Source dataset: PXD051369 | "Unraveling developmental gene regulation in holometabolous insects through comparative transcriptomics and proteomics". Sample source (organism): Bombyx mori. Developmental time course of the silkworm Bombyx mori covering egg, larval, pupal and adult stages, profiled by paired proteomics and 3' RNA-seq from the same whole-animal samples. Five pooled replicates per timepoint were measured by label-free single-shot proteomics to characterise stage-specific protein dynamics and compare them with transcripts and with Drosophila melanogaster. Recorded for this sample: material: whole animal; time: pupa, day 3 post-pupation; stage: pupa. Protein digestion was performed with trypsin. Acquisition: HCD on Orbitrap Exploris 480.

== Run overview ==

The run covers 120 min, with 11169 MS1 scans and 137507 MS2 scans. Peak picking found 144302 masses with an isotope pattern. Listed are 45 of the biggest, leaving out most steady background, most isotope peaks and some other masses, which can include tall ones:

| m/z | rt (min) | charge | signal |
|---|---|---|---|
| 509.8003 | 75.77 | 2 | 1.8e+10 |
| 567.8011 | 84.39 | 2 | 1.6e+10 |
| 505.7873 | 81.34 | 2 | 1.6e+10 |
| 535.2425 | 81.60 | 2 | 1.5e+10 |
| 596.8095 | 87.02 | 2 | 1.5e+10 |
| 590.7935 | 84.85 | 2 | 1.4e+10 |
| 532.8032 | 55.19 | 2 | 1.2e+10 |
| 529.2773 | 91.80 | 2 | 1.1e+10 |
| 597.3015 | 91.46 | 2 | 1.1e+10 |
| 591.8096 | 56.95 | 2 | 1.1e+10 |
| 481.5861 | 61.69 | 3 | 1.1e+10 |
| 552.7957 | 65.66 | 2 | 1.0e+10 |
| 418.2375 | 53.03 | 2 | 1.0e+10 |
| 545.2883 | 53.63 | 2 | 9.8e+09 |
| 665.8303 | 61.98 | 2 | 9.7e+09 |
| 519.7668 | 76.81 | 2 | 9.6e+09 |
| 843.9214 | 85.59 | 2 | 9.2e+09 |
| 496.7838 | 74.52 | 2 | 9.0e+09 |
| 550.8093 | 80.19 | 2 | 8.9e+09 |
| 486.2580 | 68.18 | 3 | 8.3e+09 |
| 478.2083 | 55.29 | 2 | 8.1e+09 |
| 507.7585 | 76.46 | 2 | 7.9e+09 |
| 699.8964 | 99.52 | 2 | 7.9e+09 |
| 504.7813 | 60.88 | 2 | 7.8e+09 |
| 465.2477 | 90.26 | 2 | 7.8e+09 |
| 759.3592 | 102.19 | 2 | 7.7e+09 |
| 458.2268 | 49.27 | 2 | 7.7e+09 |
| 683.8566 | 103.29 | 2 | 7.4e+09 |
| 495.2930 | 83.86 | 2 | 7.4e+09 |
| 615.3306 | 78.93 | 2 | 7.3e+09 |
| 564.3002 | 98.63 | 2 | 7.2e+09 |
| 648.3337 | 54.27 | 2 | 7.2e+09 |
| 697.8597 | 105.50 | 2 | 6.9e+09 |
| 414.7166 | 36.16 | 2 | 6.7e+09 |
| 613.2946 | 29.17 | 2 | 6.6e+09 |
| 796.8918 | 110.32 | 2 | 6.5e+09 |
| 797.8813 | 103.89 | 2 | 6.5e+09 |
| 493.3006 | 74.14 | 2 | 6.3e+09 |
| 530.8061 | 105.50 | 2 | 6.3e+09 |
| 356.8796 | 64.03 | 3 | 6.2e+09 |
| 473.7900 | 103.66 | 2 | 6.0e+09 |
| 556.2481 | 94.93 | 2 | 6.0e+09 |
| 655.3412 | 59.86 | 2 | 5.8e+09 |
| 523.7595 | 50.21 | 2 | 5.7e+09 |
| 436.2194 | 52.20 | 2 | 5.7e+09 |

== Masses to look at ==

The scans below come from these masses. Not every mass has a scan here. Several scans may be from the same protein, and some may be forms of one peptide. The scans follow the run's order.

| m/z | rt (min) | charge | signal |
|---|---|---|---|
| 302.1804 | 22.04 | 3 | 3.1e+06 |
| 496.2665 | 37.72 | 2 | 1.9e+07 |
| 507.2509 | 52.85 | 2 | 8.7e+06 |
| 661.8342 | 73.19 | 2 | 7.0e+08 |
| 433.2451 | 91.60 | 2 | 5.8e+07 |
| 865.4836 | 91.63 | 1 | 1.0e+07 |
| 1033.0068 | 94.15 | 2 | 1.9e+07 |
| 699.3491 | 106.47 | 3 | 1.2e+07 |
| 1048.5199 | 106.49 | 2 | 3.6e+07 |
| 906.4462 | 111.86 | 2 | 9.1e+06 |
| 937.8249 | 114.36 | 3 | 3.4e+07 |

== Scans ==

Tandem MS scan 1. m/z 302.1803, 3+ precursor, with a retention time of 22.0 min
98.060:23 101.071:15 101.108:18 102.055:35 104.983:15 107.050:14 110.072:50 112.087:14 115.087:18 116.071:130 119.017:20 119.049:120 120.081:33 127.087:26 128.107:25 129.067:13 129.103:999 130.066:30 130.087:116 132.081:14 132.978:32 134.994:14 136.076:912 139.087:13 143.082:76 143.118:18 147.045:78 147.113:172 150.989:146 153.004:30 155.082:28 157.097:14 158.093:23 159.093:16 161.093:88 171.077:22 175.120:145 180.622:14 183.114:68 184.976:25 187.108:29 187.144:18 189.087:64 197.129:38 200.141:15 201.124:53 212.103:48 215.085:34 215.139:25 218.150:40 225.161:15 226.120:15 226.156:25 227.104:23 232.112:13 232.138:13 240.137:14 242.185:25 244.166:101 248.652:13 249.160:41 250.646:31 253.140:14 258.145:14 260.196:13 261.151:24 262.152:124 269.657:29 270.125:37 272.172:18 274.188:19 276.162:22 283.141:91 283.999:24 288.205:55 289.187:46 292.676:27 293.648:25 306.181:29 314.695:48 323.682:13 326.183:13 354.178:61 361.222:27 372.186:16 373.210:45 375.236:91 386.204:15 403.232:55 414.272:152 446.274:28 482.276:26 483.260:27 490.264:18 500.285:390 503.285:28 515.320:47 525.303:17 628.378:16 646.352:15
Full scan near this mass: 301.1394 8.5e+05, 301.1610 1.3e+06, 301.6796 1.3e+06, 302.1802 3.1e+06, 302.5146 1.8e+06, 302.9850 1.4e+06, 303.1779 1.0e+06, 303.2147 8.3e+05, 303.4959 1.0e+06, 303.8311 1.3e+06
Fragment annotation: 147.113 -> y1+ +K; 218.150 -> y2+ +A; 289.187 -> y3+ +A; 403.232 -> y4+ +N; 500.285 -> y5+ +P; 250.646 -> y5++; 628.378 -> y6+ +K; 314.695 -> y6++; 129.103 -> y1-H2O+; 130.087 -> y1-NH3+; 200.141 -> y2-H2O+; 201.124 -> y2-NH3+; 386.204 -> y4-NH3+; 483.260 -> y5-NH3+; 306.181 -> y6-NH3++; 249.160 -> a2+; 283.141 -> PNA internal; 354.178 -> PNAA internal; 101.108 -> Imm-K; 136.076 -> Imm-Y
Peptide: YLKPNAAK
Chance of being right: 0.99
Could also be: none
Protein: Short-chain specific acyl-CoA dehydrogenase, mitochondrial (A0A8R1WP78)

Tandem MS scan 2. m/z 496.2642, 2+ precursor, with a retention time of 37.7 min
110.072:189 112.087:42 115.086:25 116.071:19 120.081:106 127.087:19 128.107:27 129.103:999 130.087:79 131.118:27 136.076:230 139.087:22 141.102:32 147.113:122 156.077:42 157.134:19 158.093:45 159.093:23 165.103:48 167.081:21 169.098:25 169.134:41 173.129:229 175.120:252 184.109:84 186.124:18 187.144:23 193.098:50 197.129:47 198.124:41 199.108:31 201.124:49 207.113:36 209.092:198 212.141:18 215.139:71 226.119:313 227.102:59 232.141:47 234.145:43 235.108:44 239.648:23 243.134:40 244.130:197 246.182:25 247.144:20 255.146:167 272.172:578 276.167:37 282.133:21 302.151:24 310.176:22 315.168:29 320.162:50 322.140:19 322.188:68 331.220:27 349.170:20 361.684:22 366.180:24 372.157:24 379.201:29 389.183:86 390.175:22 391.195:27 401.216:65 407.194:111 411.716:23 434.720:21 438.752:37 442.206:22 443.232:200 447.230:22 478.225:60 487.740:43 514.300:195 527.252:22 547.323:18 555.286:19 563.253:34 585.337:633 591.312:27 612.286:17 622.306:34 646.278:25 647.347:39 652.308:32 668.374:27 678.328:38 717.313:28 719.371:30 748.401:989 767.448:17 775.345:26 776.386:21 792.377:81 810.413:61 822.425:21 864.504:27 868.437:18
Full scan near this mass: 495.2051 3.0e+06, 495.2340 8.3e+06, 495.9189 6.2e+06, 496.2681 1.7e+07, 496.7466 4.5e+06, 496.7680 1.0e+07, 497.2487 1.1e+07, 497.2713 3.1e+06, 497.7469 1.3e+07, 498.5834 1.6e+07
Fragment annotation: 175.120 -> y1+ +R; 272.172 -> y2+ +P; 401.216 -> y3+ +E; 514.300 -> y4+ +L; 585.337 -> y5+ +A; 748.401 -> y6+ +Y; 438.752 -> y7++ +K; 244.130 -> b2+ +DK; 407.194 -> b3+ +Y; 591.312 -> b5+ +AL; 158.093 -> y1-NH3+; 255.146 -> y2-NH3+; 226.119 -> b2-H2O+; 227.102 -> b2-NH3+; 389.183 -> b3-H2O+; 379.201 -> a3+; 207.113 -> YA-CO internal; 215.139 -> LE-CO internal; 235.108 -> YA internal; 243.134 -> LE internal; 112.087 -> Imm-R-NH3; 136.076 -> Imm-Y
Peptide: DKYALEPR
Chance of being right: 0.99
Could also be: none
Protein: Trifunctional enzyme subunit alpha, mitochondrial (692820, Q2F686)

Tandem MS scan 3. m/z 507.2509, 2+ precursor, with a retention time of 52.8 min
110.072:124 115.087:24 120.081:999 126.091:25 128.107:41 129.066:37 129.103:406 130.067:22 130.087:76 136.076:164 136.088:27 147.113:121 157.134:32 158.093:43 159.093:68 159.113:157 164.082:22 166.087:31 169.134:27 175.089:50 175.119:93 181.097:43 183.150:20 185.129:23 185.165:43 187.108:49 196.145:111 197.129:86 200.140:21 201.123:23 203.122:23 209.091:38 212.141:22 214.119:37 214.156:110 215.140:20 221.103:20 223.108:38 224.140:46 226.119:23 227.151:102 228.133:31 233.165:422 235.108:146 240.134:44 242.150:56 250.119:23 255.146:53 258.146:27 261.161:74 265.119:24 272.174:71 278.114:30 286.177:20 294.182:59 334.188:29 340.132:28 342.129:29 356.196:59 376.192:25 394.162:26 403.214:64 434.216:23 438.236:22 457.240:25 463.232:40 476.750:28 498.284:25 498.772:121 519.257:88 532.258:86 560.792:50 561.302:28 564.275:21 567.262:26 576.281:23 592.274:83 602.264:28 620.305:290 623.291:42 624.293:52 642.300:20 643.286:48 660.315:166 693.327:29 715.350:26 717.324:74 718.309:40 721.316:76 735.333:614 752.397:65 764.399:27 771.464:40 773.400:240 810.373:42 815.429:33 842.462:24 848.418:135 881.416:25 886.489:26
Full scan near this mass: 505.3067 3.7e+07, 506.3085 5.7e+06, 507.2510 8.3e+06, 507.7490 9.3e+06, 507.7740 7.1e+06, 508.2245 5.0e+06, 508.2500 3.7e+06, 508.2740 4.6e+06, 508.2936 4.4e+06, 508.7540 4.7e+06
Fragment annotation: no assignments
Peptide: none found

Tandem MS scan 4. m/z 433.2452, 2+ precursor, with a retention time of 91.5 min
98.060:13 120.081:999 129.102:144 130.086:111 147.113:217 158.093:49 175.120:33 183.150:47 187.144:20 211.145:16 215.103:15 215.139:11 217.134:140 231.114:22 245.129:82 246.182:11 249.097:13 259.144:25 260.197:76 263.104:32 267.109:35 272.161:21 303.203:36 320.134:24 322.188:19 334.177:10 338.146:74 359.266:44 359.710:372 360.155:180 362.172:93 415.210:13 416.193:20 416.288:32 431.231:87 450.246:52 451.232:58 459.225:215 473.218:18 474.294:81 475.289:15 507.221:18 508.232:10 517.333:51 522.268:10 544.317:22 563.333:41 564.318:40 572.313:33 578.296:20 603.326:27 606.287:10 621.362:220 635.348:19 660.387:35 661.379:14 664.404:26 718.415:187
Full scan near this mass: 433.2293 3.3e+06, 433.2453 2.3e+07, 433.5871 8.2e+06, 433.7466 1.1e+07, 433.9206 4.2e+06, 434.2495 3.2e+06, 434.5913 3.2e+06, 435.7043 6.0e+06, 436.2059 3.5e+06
Fragment annotation: 147.113 -> y1+ +K; 260.197 -> y2+ +I; 359.266 -> y3+ +V; 474.294 -> y4+ +D; 621.362 -> y5+ +F; 718.415 -> y6+ +P; 359.710 -> y6++; 245.129 -> b2+ +FP; 507.221 -> b4+ +FD; 606.287 -> b5+ +V; 129.102 -> y1-H2O+; 130.086 -> y1-NH3+; 217.134 -> a2+; 578.296 -> a5+; 215.103 -> DV internal; 263.104 -> FD internal; 360.155 -> PFD internal; 362.172 -> FDV internal; 459.225 -> PFDV internal; 572.313 -> PFDVI internal; 120.081 -> Imm-F
Peptide: FPFDVIK
Chance of being right: 0.99
Could also be: none
Protein: Short-chain specific acyl-CoA dehydrogenase, mitochondrial (A0A8R1WP78)
Likely interfering peptide: EHALLAFTLGVK (3+, m/z 433.59): 246.182 -> y2+; 267.109 -> b2+; 303.203 -> y3+; 338.146 -> b3+; 416.288 -> y4+; 451.232 -> b4+; 517.333 -> y5+; 564.318 -> b5+; 635.348 -> b6+; 664.404 -> y6+

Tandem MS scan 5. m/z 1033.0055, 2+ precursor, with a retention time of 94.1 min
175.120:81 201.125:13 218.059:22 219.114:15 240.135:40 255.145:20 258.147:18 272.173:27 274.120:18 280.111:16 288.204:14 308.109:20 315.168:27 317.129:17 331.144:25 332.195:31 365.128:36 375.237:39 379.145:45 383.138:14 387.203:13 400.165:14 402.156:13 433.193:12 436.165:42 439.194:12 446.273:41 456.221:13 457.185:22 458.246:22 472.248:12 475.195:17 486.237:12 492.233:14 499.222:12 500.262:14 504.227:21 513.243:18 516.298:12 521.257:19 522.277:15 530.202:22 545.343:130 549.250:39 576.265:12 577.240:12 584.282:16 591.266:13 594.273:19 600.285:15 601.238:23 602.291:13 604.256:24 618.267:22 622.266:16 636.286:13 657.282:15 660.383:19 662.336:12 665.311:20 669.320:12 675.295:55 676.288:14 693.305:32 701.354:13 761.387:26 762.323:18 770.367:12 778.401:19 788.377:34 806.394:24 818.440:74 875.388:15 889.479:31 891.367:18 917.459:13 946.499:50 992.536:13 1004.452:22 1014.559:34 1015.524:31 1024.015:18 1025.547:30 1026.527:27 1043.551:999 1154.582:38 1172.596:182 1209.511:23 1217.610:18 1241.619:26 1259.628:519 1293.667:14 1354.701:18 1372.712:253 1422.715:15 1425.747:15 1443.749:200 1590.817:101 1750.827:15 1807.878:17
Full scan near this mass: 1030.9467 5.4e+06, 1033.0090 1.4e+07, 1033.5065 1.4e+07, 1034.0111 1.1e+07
Fragment annotation: 175.120 -> y1+ +R; 288.204 -> y2+ +I; 375.237 -> y3+ +S; 446.273 -> y4+ +A; 545.343 -> y5+ +V; 818.440 -> y8+ +GTD; 889.479 -> y9+ +A; 946.499 -> y10+ +G; 1043.551 -> y11+ +P; 522.277 -> y11++; 1172.596 -> y12+ +E; 1259.628 -> y13+ +S; 1372.712 -> y14+ +L; 1443.749 -> y15+ +A; 1590.817 -> y16+ +F; 1807.878 -> y18+ +GC(cam); 258.147 -> b3+ +GSL; 315.168 -> b4+ +G; 475.195 -> b5+ +C(cam); 622.266 -> b6+ +F; 693.305 -> b7+ +A; 806.394 -> b8+ +L; 1025.547 -> y11-H2O+; 1026.527 -> y11-NH3+; 1154.582 -> y12-H2O+; 1241.619 -> y13-H2O+; 1354.701 -> y14-H2O+; 1425.747 -> y15-H2O+; 240.135 -> b3-H2O+; 457.185 -> b5-H2O+; 604.256 -> b6-H2O+; 675.295 -> b7-H2O+; 788.377 -> b8-H2O+; 1004.452 -> b10-H2O+; 594.273 -> a6+; 665.311 -> a7+; 201.125 -> SL internal; 218.059 -> GC(cam) internal; 219.114 -> FA internal; 280.111 -> C(cam)F-CO internal; 308.109 -> C(cam)F internal; 331.144 -> LGC(cam) internal; 365.128 -> GC(cam)F internal; 379.145 -> C(cam)FA internal; 436.165 -> GC(cam)FA internal; 492.233 -> C(cam)FAL internal
Peptide: GSLGC(cam)FALSEPGAGTDVASIR
Chance of being right: 0.99
Could also be: none
Protein: Short-chain specific acyl-CoA dehydrogenase, mitochondrial (A0A8R1WP78)

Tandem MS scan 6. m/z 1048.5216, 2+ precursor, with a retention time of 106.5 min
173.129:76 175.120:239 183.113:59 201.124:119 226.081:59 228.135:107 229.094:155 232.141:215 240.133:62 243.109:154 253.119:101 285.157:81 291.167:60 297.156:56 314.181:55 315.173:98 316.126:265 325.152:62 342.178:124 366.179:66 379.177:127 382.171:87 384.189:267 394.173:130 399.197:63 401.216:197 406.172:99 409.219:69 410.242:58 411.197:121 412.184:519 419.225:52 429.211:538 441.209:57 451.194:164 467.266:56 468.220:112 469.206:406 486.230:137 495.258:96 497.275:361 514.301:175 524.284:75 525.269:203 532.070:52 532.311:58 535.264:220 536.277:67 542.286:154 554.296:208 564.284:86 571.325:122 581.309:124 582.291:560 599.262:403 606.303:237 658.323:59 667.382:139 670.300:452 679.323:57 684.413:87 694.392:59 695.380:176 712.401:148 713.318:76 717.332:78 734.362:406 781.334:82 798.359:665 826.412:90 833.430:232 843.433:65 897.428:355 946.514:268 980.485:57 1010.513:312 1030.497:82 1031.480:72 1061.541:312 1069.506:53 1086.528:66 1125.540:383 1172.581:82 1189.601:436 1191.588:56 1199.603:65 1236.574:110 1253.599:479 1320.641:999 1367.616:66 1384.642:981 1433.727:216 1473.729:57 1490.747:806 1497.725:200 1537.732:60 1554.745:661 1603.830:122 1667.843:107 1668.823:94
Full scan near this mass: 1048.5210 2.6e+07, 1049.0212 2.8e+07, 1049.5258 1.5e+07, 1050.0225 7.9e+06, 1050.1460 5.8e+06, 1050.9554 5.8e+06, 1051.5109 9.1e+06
Fragment annotation: 175.120 -> y1+ +R; 232.141 -> y2+ +G; 379.177 -> y3+ +M(ox); 599.262 -> y5+ +GY; 670.300 -> y6+ +A; 798.359 -> y7+ +Q; 897.428 -> y8+ +V; 1010.513 -> y9+ +L; 1125.540 -> y10+ +D; 1253.599 -> y11+ +Q; 1384.642 -> y12+ +M; 1497.725 -> y13+ +I; 1554.745 -> y14+ +G; 1667.843 -> y15+ +L; 201.124 -> b2+ +IS; 429.211 -> b5+ +GGN; 712.401 -> b8+ +LGI; 1086.528 -> b11+ +MQD; 1199.603 -> b12+ +L; 535.264 -> y5-CH4SO+; 606.303 -> y6-CH4SO+; 734.362 -> y7-CH4SO+; 781.334 -> y7-NH3+; 833.430 -> y8-CH4SO+; 946.514 -> y9-CH4SO+; 1061.541 -> y10-CH4SO+; 1189.601 -> y11-CH4SO+; 1236.574 -> y11-NH3+; 1320.641 -> y12-CH4SO+; 1367.616 -> y12-NH3+; 1433.727 -> y13-CH4SO+; 1490.747 -> y14-CH4SO+; 1537.732 -> y14-NH3+; 1603.830 -> y15-CH4SO+; 183.113 -> b2-H2O+; 240.133 -> b3-H2O+; 297.156 -> b4-H2O+; 411.197 -> b5-H2O+; 412.184 -> b5-NH3+; 524.284 -> b6-H2O+; 525.269 -> b6-NH3+; 581.309 -> b7-H2O+; 582.291 -> b7-NH3+; 694.392 -> b8-H2O+; 695.380 -> b8-NH3+; 826.412 -> b9-NH3+; 1069.506 -> b11-NH3+; 173.129 -> a2+; 401.216 -> a5+; 228.135 -> NL internal; 229.094 -> GGN internal; 285.157 -> GNL internal; 316.126 -> SGGN internal; 342.178 -> GGNL internal
Peptide: ISGGNLGIMQDLVQAGYM(ox)GR
Chance of being right: 0.99
Could also be: none
Protein: Trifunctional enzyme subunit alpha, mitochondrial (692820, Q2F686)

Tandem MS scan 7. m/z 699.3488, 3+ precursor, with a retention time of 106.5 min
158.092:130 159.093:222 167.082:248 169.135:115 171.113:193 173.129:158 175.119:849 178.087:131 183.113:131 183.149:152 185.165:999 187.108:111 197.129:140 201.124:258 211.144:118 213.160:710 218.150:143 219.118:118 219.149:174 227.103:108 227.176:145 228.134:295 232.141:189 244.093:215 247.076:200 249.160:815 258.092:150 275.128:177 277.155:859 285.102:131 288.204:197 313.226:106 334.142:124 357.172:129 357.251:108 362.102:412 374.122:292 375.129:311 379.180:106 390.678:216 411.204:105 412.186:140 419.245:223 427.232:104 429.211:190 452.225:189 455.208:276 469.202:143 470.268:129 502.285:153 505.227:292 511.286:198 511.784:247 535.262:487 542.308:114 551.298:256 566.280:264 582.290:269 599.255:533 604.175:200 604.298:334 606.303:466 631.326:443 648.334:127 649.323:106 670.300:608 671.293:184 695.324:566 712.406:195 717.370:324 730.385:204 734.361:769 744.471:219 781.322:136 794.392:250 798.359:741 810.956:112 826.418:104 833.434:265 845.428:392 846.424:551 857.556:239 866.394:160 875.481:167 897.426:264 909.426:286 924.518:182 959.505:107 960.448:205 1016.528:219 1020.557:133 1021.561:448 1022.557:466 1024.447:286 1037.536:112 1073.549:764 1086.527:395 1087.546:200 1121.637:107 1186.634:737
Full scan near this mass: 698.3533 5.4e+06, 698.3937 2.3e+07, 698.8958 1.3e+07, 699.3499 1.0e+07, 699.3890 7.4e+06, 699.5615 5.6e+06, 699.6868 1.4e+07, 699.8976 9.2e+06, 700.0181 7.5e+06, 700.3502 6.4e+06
Same neutral mass as scan 6, in a different charge state and at about the same time. Shared peaks include scan 6's b8+, b11+, y1+, y2+, y3+, y6+, y7+ and y8+.
Fragment annotation: 175.119 -> y1+ +R; 232.141 -> y2+ +G; 379.180 -> y3+ +M(ox); 670.300 -> y6+ +AGY; 798.359 -> y7+ +Q; 897.426 -> y8+ +V; 201.124 -> b2+ +IS; 429.211 -> b5+ +GGN; 712.406 -> b8+ +LGI; 1086.527 -> b11+ +MQD; 158.092 -> y1-NH3+; 535.262 -> y5-CH4SO+; 606.303 -> y6-CH4SO+; 734.361 -> y7-CH4SO+; 833.434 -> y8-CH4SO+; 183.113 -> b2-H2O+; 411.204 -> b5-H2O+; 412.186 -> b5-NH3+; 582.290 -> b7-NH3+; 826.418 -> b9-NH3+; 173.129 -> a2+
Peptide: ISGGNLGIMQDLVQAGYM(ox)GR
Chance of being right: 0.99
Could also be: none
Protein: Trifunctional enzyme subunit alpha, mitochondrial (692820, Q2F686)
Likely interfering peptide: LVLGGLEIVGDDAK (2+, m/z 699.90): 213.160 -> b2+; 218.150 -> y2+; 505.227 -> y5+; 604.298 -> y6+; 846.424 -> y8+; 959.505 -> y9+; 1016.528 -> y10+; 1073.549 -> y11+; 1186.634 -> y12+

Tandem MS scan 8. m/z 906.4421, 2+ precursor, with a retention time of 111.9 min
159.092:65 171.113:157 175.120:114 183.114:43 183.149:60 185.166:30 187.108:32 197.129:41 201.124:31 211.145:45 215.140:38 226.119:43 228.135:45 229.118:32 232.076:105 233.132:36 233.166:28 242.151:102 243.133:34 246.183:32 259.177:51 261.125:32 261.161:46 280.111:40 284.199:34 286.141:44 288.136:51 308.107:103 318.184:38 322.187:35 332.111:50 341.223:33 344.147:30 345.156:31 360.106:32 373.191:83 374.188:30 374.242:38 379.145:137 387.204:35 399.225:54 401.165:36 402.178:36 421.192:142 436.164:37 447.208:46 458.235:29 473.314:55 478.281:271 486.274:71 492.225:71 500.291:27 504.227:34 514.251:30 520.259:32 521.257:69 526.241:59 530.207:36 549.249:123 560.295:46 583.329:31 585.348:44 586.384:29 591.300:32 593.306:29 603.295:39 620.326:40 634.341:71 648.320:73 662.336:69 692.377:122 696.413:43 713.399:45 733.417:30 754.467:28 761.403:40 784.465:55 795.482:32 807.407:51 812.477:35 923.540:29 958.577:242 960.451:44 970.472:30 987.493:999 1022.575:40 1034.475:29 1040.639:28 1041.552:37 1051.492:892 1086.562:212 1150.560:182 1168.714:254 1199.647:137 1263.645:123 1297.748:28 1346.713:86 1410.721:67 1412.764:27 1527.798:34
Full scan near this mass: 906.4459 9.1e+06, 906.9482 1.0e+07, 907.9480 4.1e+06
Fragment annotation: 175.120 -> y1+ +R; 322.187 -> y2+ +F; 478.281 -> y4+ +GV; 593.306 -> y5+ +D; 692.377 -> y6+ +V; 807.407 -> y7+ +D; 1051.492 -> y9+ +PM(ox); 1150.560 -> y10+ +V; 1263.645 -> y11+ +L; 1410.721 -> y12+ +F; 171.113 -> b2+ +GI; 242.151 -> b3+ +A; 402.178 -> b4+ +C(cam); 549.249 -> b5+ +F; 662.336 -> b6+ +L; 761.403 -> b7+ +V; 1034.475 -> y9-NH3+; 1086.562 -> y10-CH4SO+; 1199.647 -> y11-CH4SO+; 1346.713 -> y12-CH4SO+; 987.493 -> b9-H2O+; 374.188 -> a4+; 521.257 -> a5+; 634.341 -> a6+; 197.129 -> VP internal; 232.076 -> AC(cam) internal; 233.166 -> FL-CO internal; 261.161 -> FL internal; 280.111 -> C(cam)F-CO internal; 308.107 -> C(cam)F internal; 379.145 -> AC(cam)F internal; 421.192 -> C(cam)FL internal; 520.259 -> C(cam)FLV internal
Peptide: GIAC(cam)FLVPM(ox)DVDGVFR
Chance of being right: 0.99
Could also be: none
Protein: Short-chain specific acyl-CoA dehydrogenase, mitochondrial (A0A8R1WP78)

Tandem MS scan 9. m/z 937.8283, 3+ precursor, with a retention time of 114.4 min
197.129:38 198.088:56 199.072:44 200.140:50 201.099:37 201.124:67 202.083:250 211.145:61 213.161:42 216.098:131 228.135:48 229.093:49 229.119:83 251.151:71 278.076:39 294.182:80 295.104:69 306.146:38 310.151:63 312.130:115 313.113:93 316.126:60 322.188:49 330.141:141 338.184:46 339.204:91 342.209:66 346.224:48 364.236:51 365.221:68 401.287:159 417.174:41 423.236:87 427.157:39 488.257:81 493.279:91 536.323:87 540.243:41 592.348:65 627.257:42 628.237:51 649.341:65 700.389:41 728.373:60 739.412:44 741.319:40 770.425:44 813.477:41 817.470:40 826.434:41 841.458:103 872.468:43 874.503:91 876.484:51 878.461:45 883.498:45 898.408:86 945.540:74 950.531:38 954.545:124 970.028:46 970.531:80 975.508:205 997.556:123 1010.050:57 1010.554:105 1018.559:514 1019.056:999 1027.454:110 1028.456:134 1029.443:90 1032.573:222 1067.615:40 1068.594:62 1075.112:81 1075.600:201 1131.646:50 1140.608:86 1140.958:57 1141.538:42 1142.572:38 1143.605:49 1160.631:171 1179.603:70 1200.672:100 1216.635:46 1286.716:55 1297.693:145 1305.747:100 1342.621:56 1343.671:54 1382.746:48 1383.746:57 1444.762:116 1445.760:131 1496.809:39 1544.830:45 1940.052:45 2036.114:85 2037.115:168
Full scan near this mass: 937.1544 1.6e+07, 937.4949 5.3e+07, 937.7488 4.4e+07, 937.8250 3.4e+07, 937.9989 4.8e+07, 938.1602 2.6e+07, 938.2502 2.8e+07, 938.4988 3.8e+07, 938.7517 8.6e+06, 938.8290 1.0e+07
Fragment annotation: 322.188 -> y2+ +FR; 878.461 -> y8+; 975.508 -> y9+ +P; 488.257 -> y9++; 1179.603 -> y11+ +GF; 364.236 -> b3+ +ILH; 1216.635 -> b12+; 346.224 -> b3-H2O+; 1297.693 -> b13-H2O+; 1444.762 -> b14-H2O+; 1445.760 -> b14-H2O+ isotope
Peptide: ILHNPLEGDVGAVFGLGFPPFTGGPFR
Chance of being right: 0.90
Could also be: none
Protein: Trifunctional enzyme subunit alpha, mitochondrial (692820, Q2F686)

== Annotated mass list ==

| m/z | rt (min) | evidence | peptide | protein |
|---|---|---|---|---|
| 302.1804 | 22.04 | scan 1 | YLKPNAAK | Short-chain specific acyl-CoA dehydrogenase, mitochondrial (A0A8R1WP78) |
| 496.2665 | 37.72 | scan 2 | DKYALEPR | Trifunctional enzyme subunit alpha, mitochondrial (Q2F686) |
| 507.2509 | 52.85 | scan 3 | unlabelled | - |
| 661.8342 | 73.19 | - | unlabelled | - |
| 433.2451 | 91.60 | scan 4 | FPFDVIK | Short-chain specific acyl-CoA dehydrogenase, mitochondrial (A0A8R1WP78) |
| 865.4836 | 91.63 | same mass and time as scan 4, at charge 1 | FPFDVIK | Short-chain specific acyl-CoA dehydrogenase, mitochondrial (A0A8R1WP78) |
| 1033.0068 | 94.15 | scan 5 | GSLGC(cam)FALSEPGAGTDVASIR | Short-chain specific acyl-CoA dehydrogenase, mitochondrial (A0A8R1WP78) |
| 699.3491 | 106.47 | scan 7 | ISGGNLGIMQDLVQAGYM(ox)GR | Trifunctional enzyme subunit alpha, mitochondrial (Q2F686) |
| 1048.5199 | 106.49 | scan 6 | ISGGNLGIMQDLVQAGYM(ox)GR | Trifunctional enzyme subunit alpha, mitochondrial (Q2F686) |
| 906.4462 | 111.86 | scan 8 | GIAC(cam)FLVPM(ox)DVDGVFR | Short-chain specific acyl-CoA dehydrogenase, mitochondrial (A0A8R1WP78) |
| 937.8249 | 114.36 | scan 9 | ILHNPLEGDVGAVFGLGFPPFTGGPFR | Trifunctional enzyme subunit alpha, mitochondrial (Q2F686) |

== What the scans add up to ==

- Scans 1, 4, 5 and 8: 4 peptides of Short-chain specific acyl-CoA dehydrogenase, mitochondrial (A0A8R1WP78). These scans cover residues 53-60, 67-73, 147-167 and 209-224 of its 412 residues.
- Scans 2, 6, 7 and 9: 3 peptides of Trifunctional enzyme subunit alpha, mitochondrial (692820, Q2F686). These scans cover residues 609-628, 656-663 and 691-717 of its 762 residues.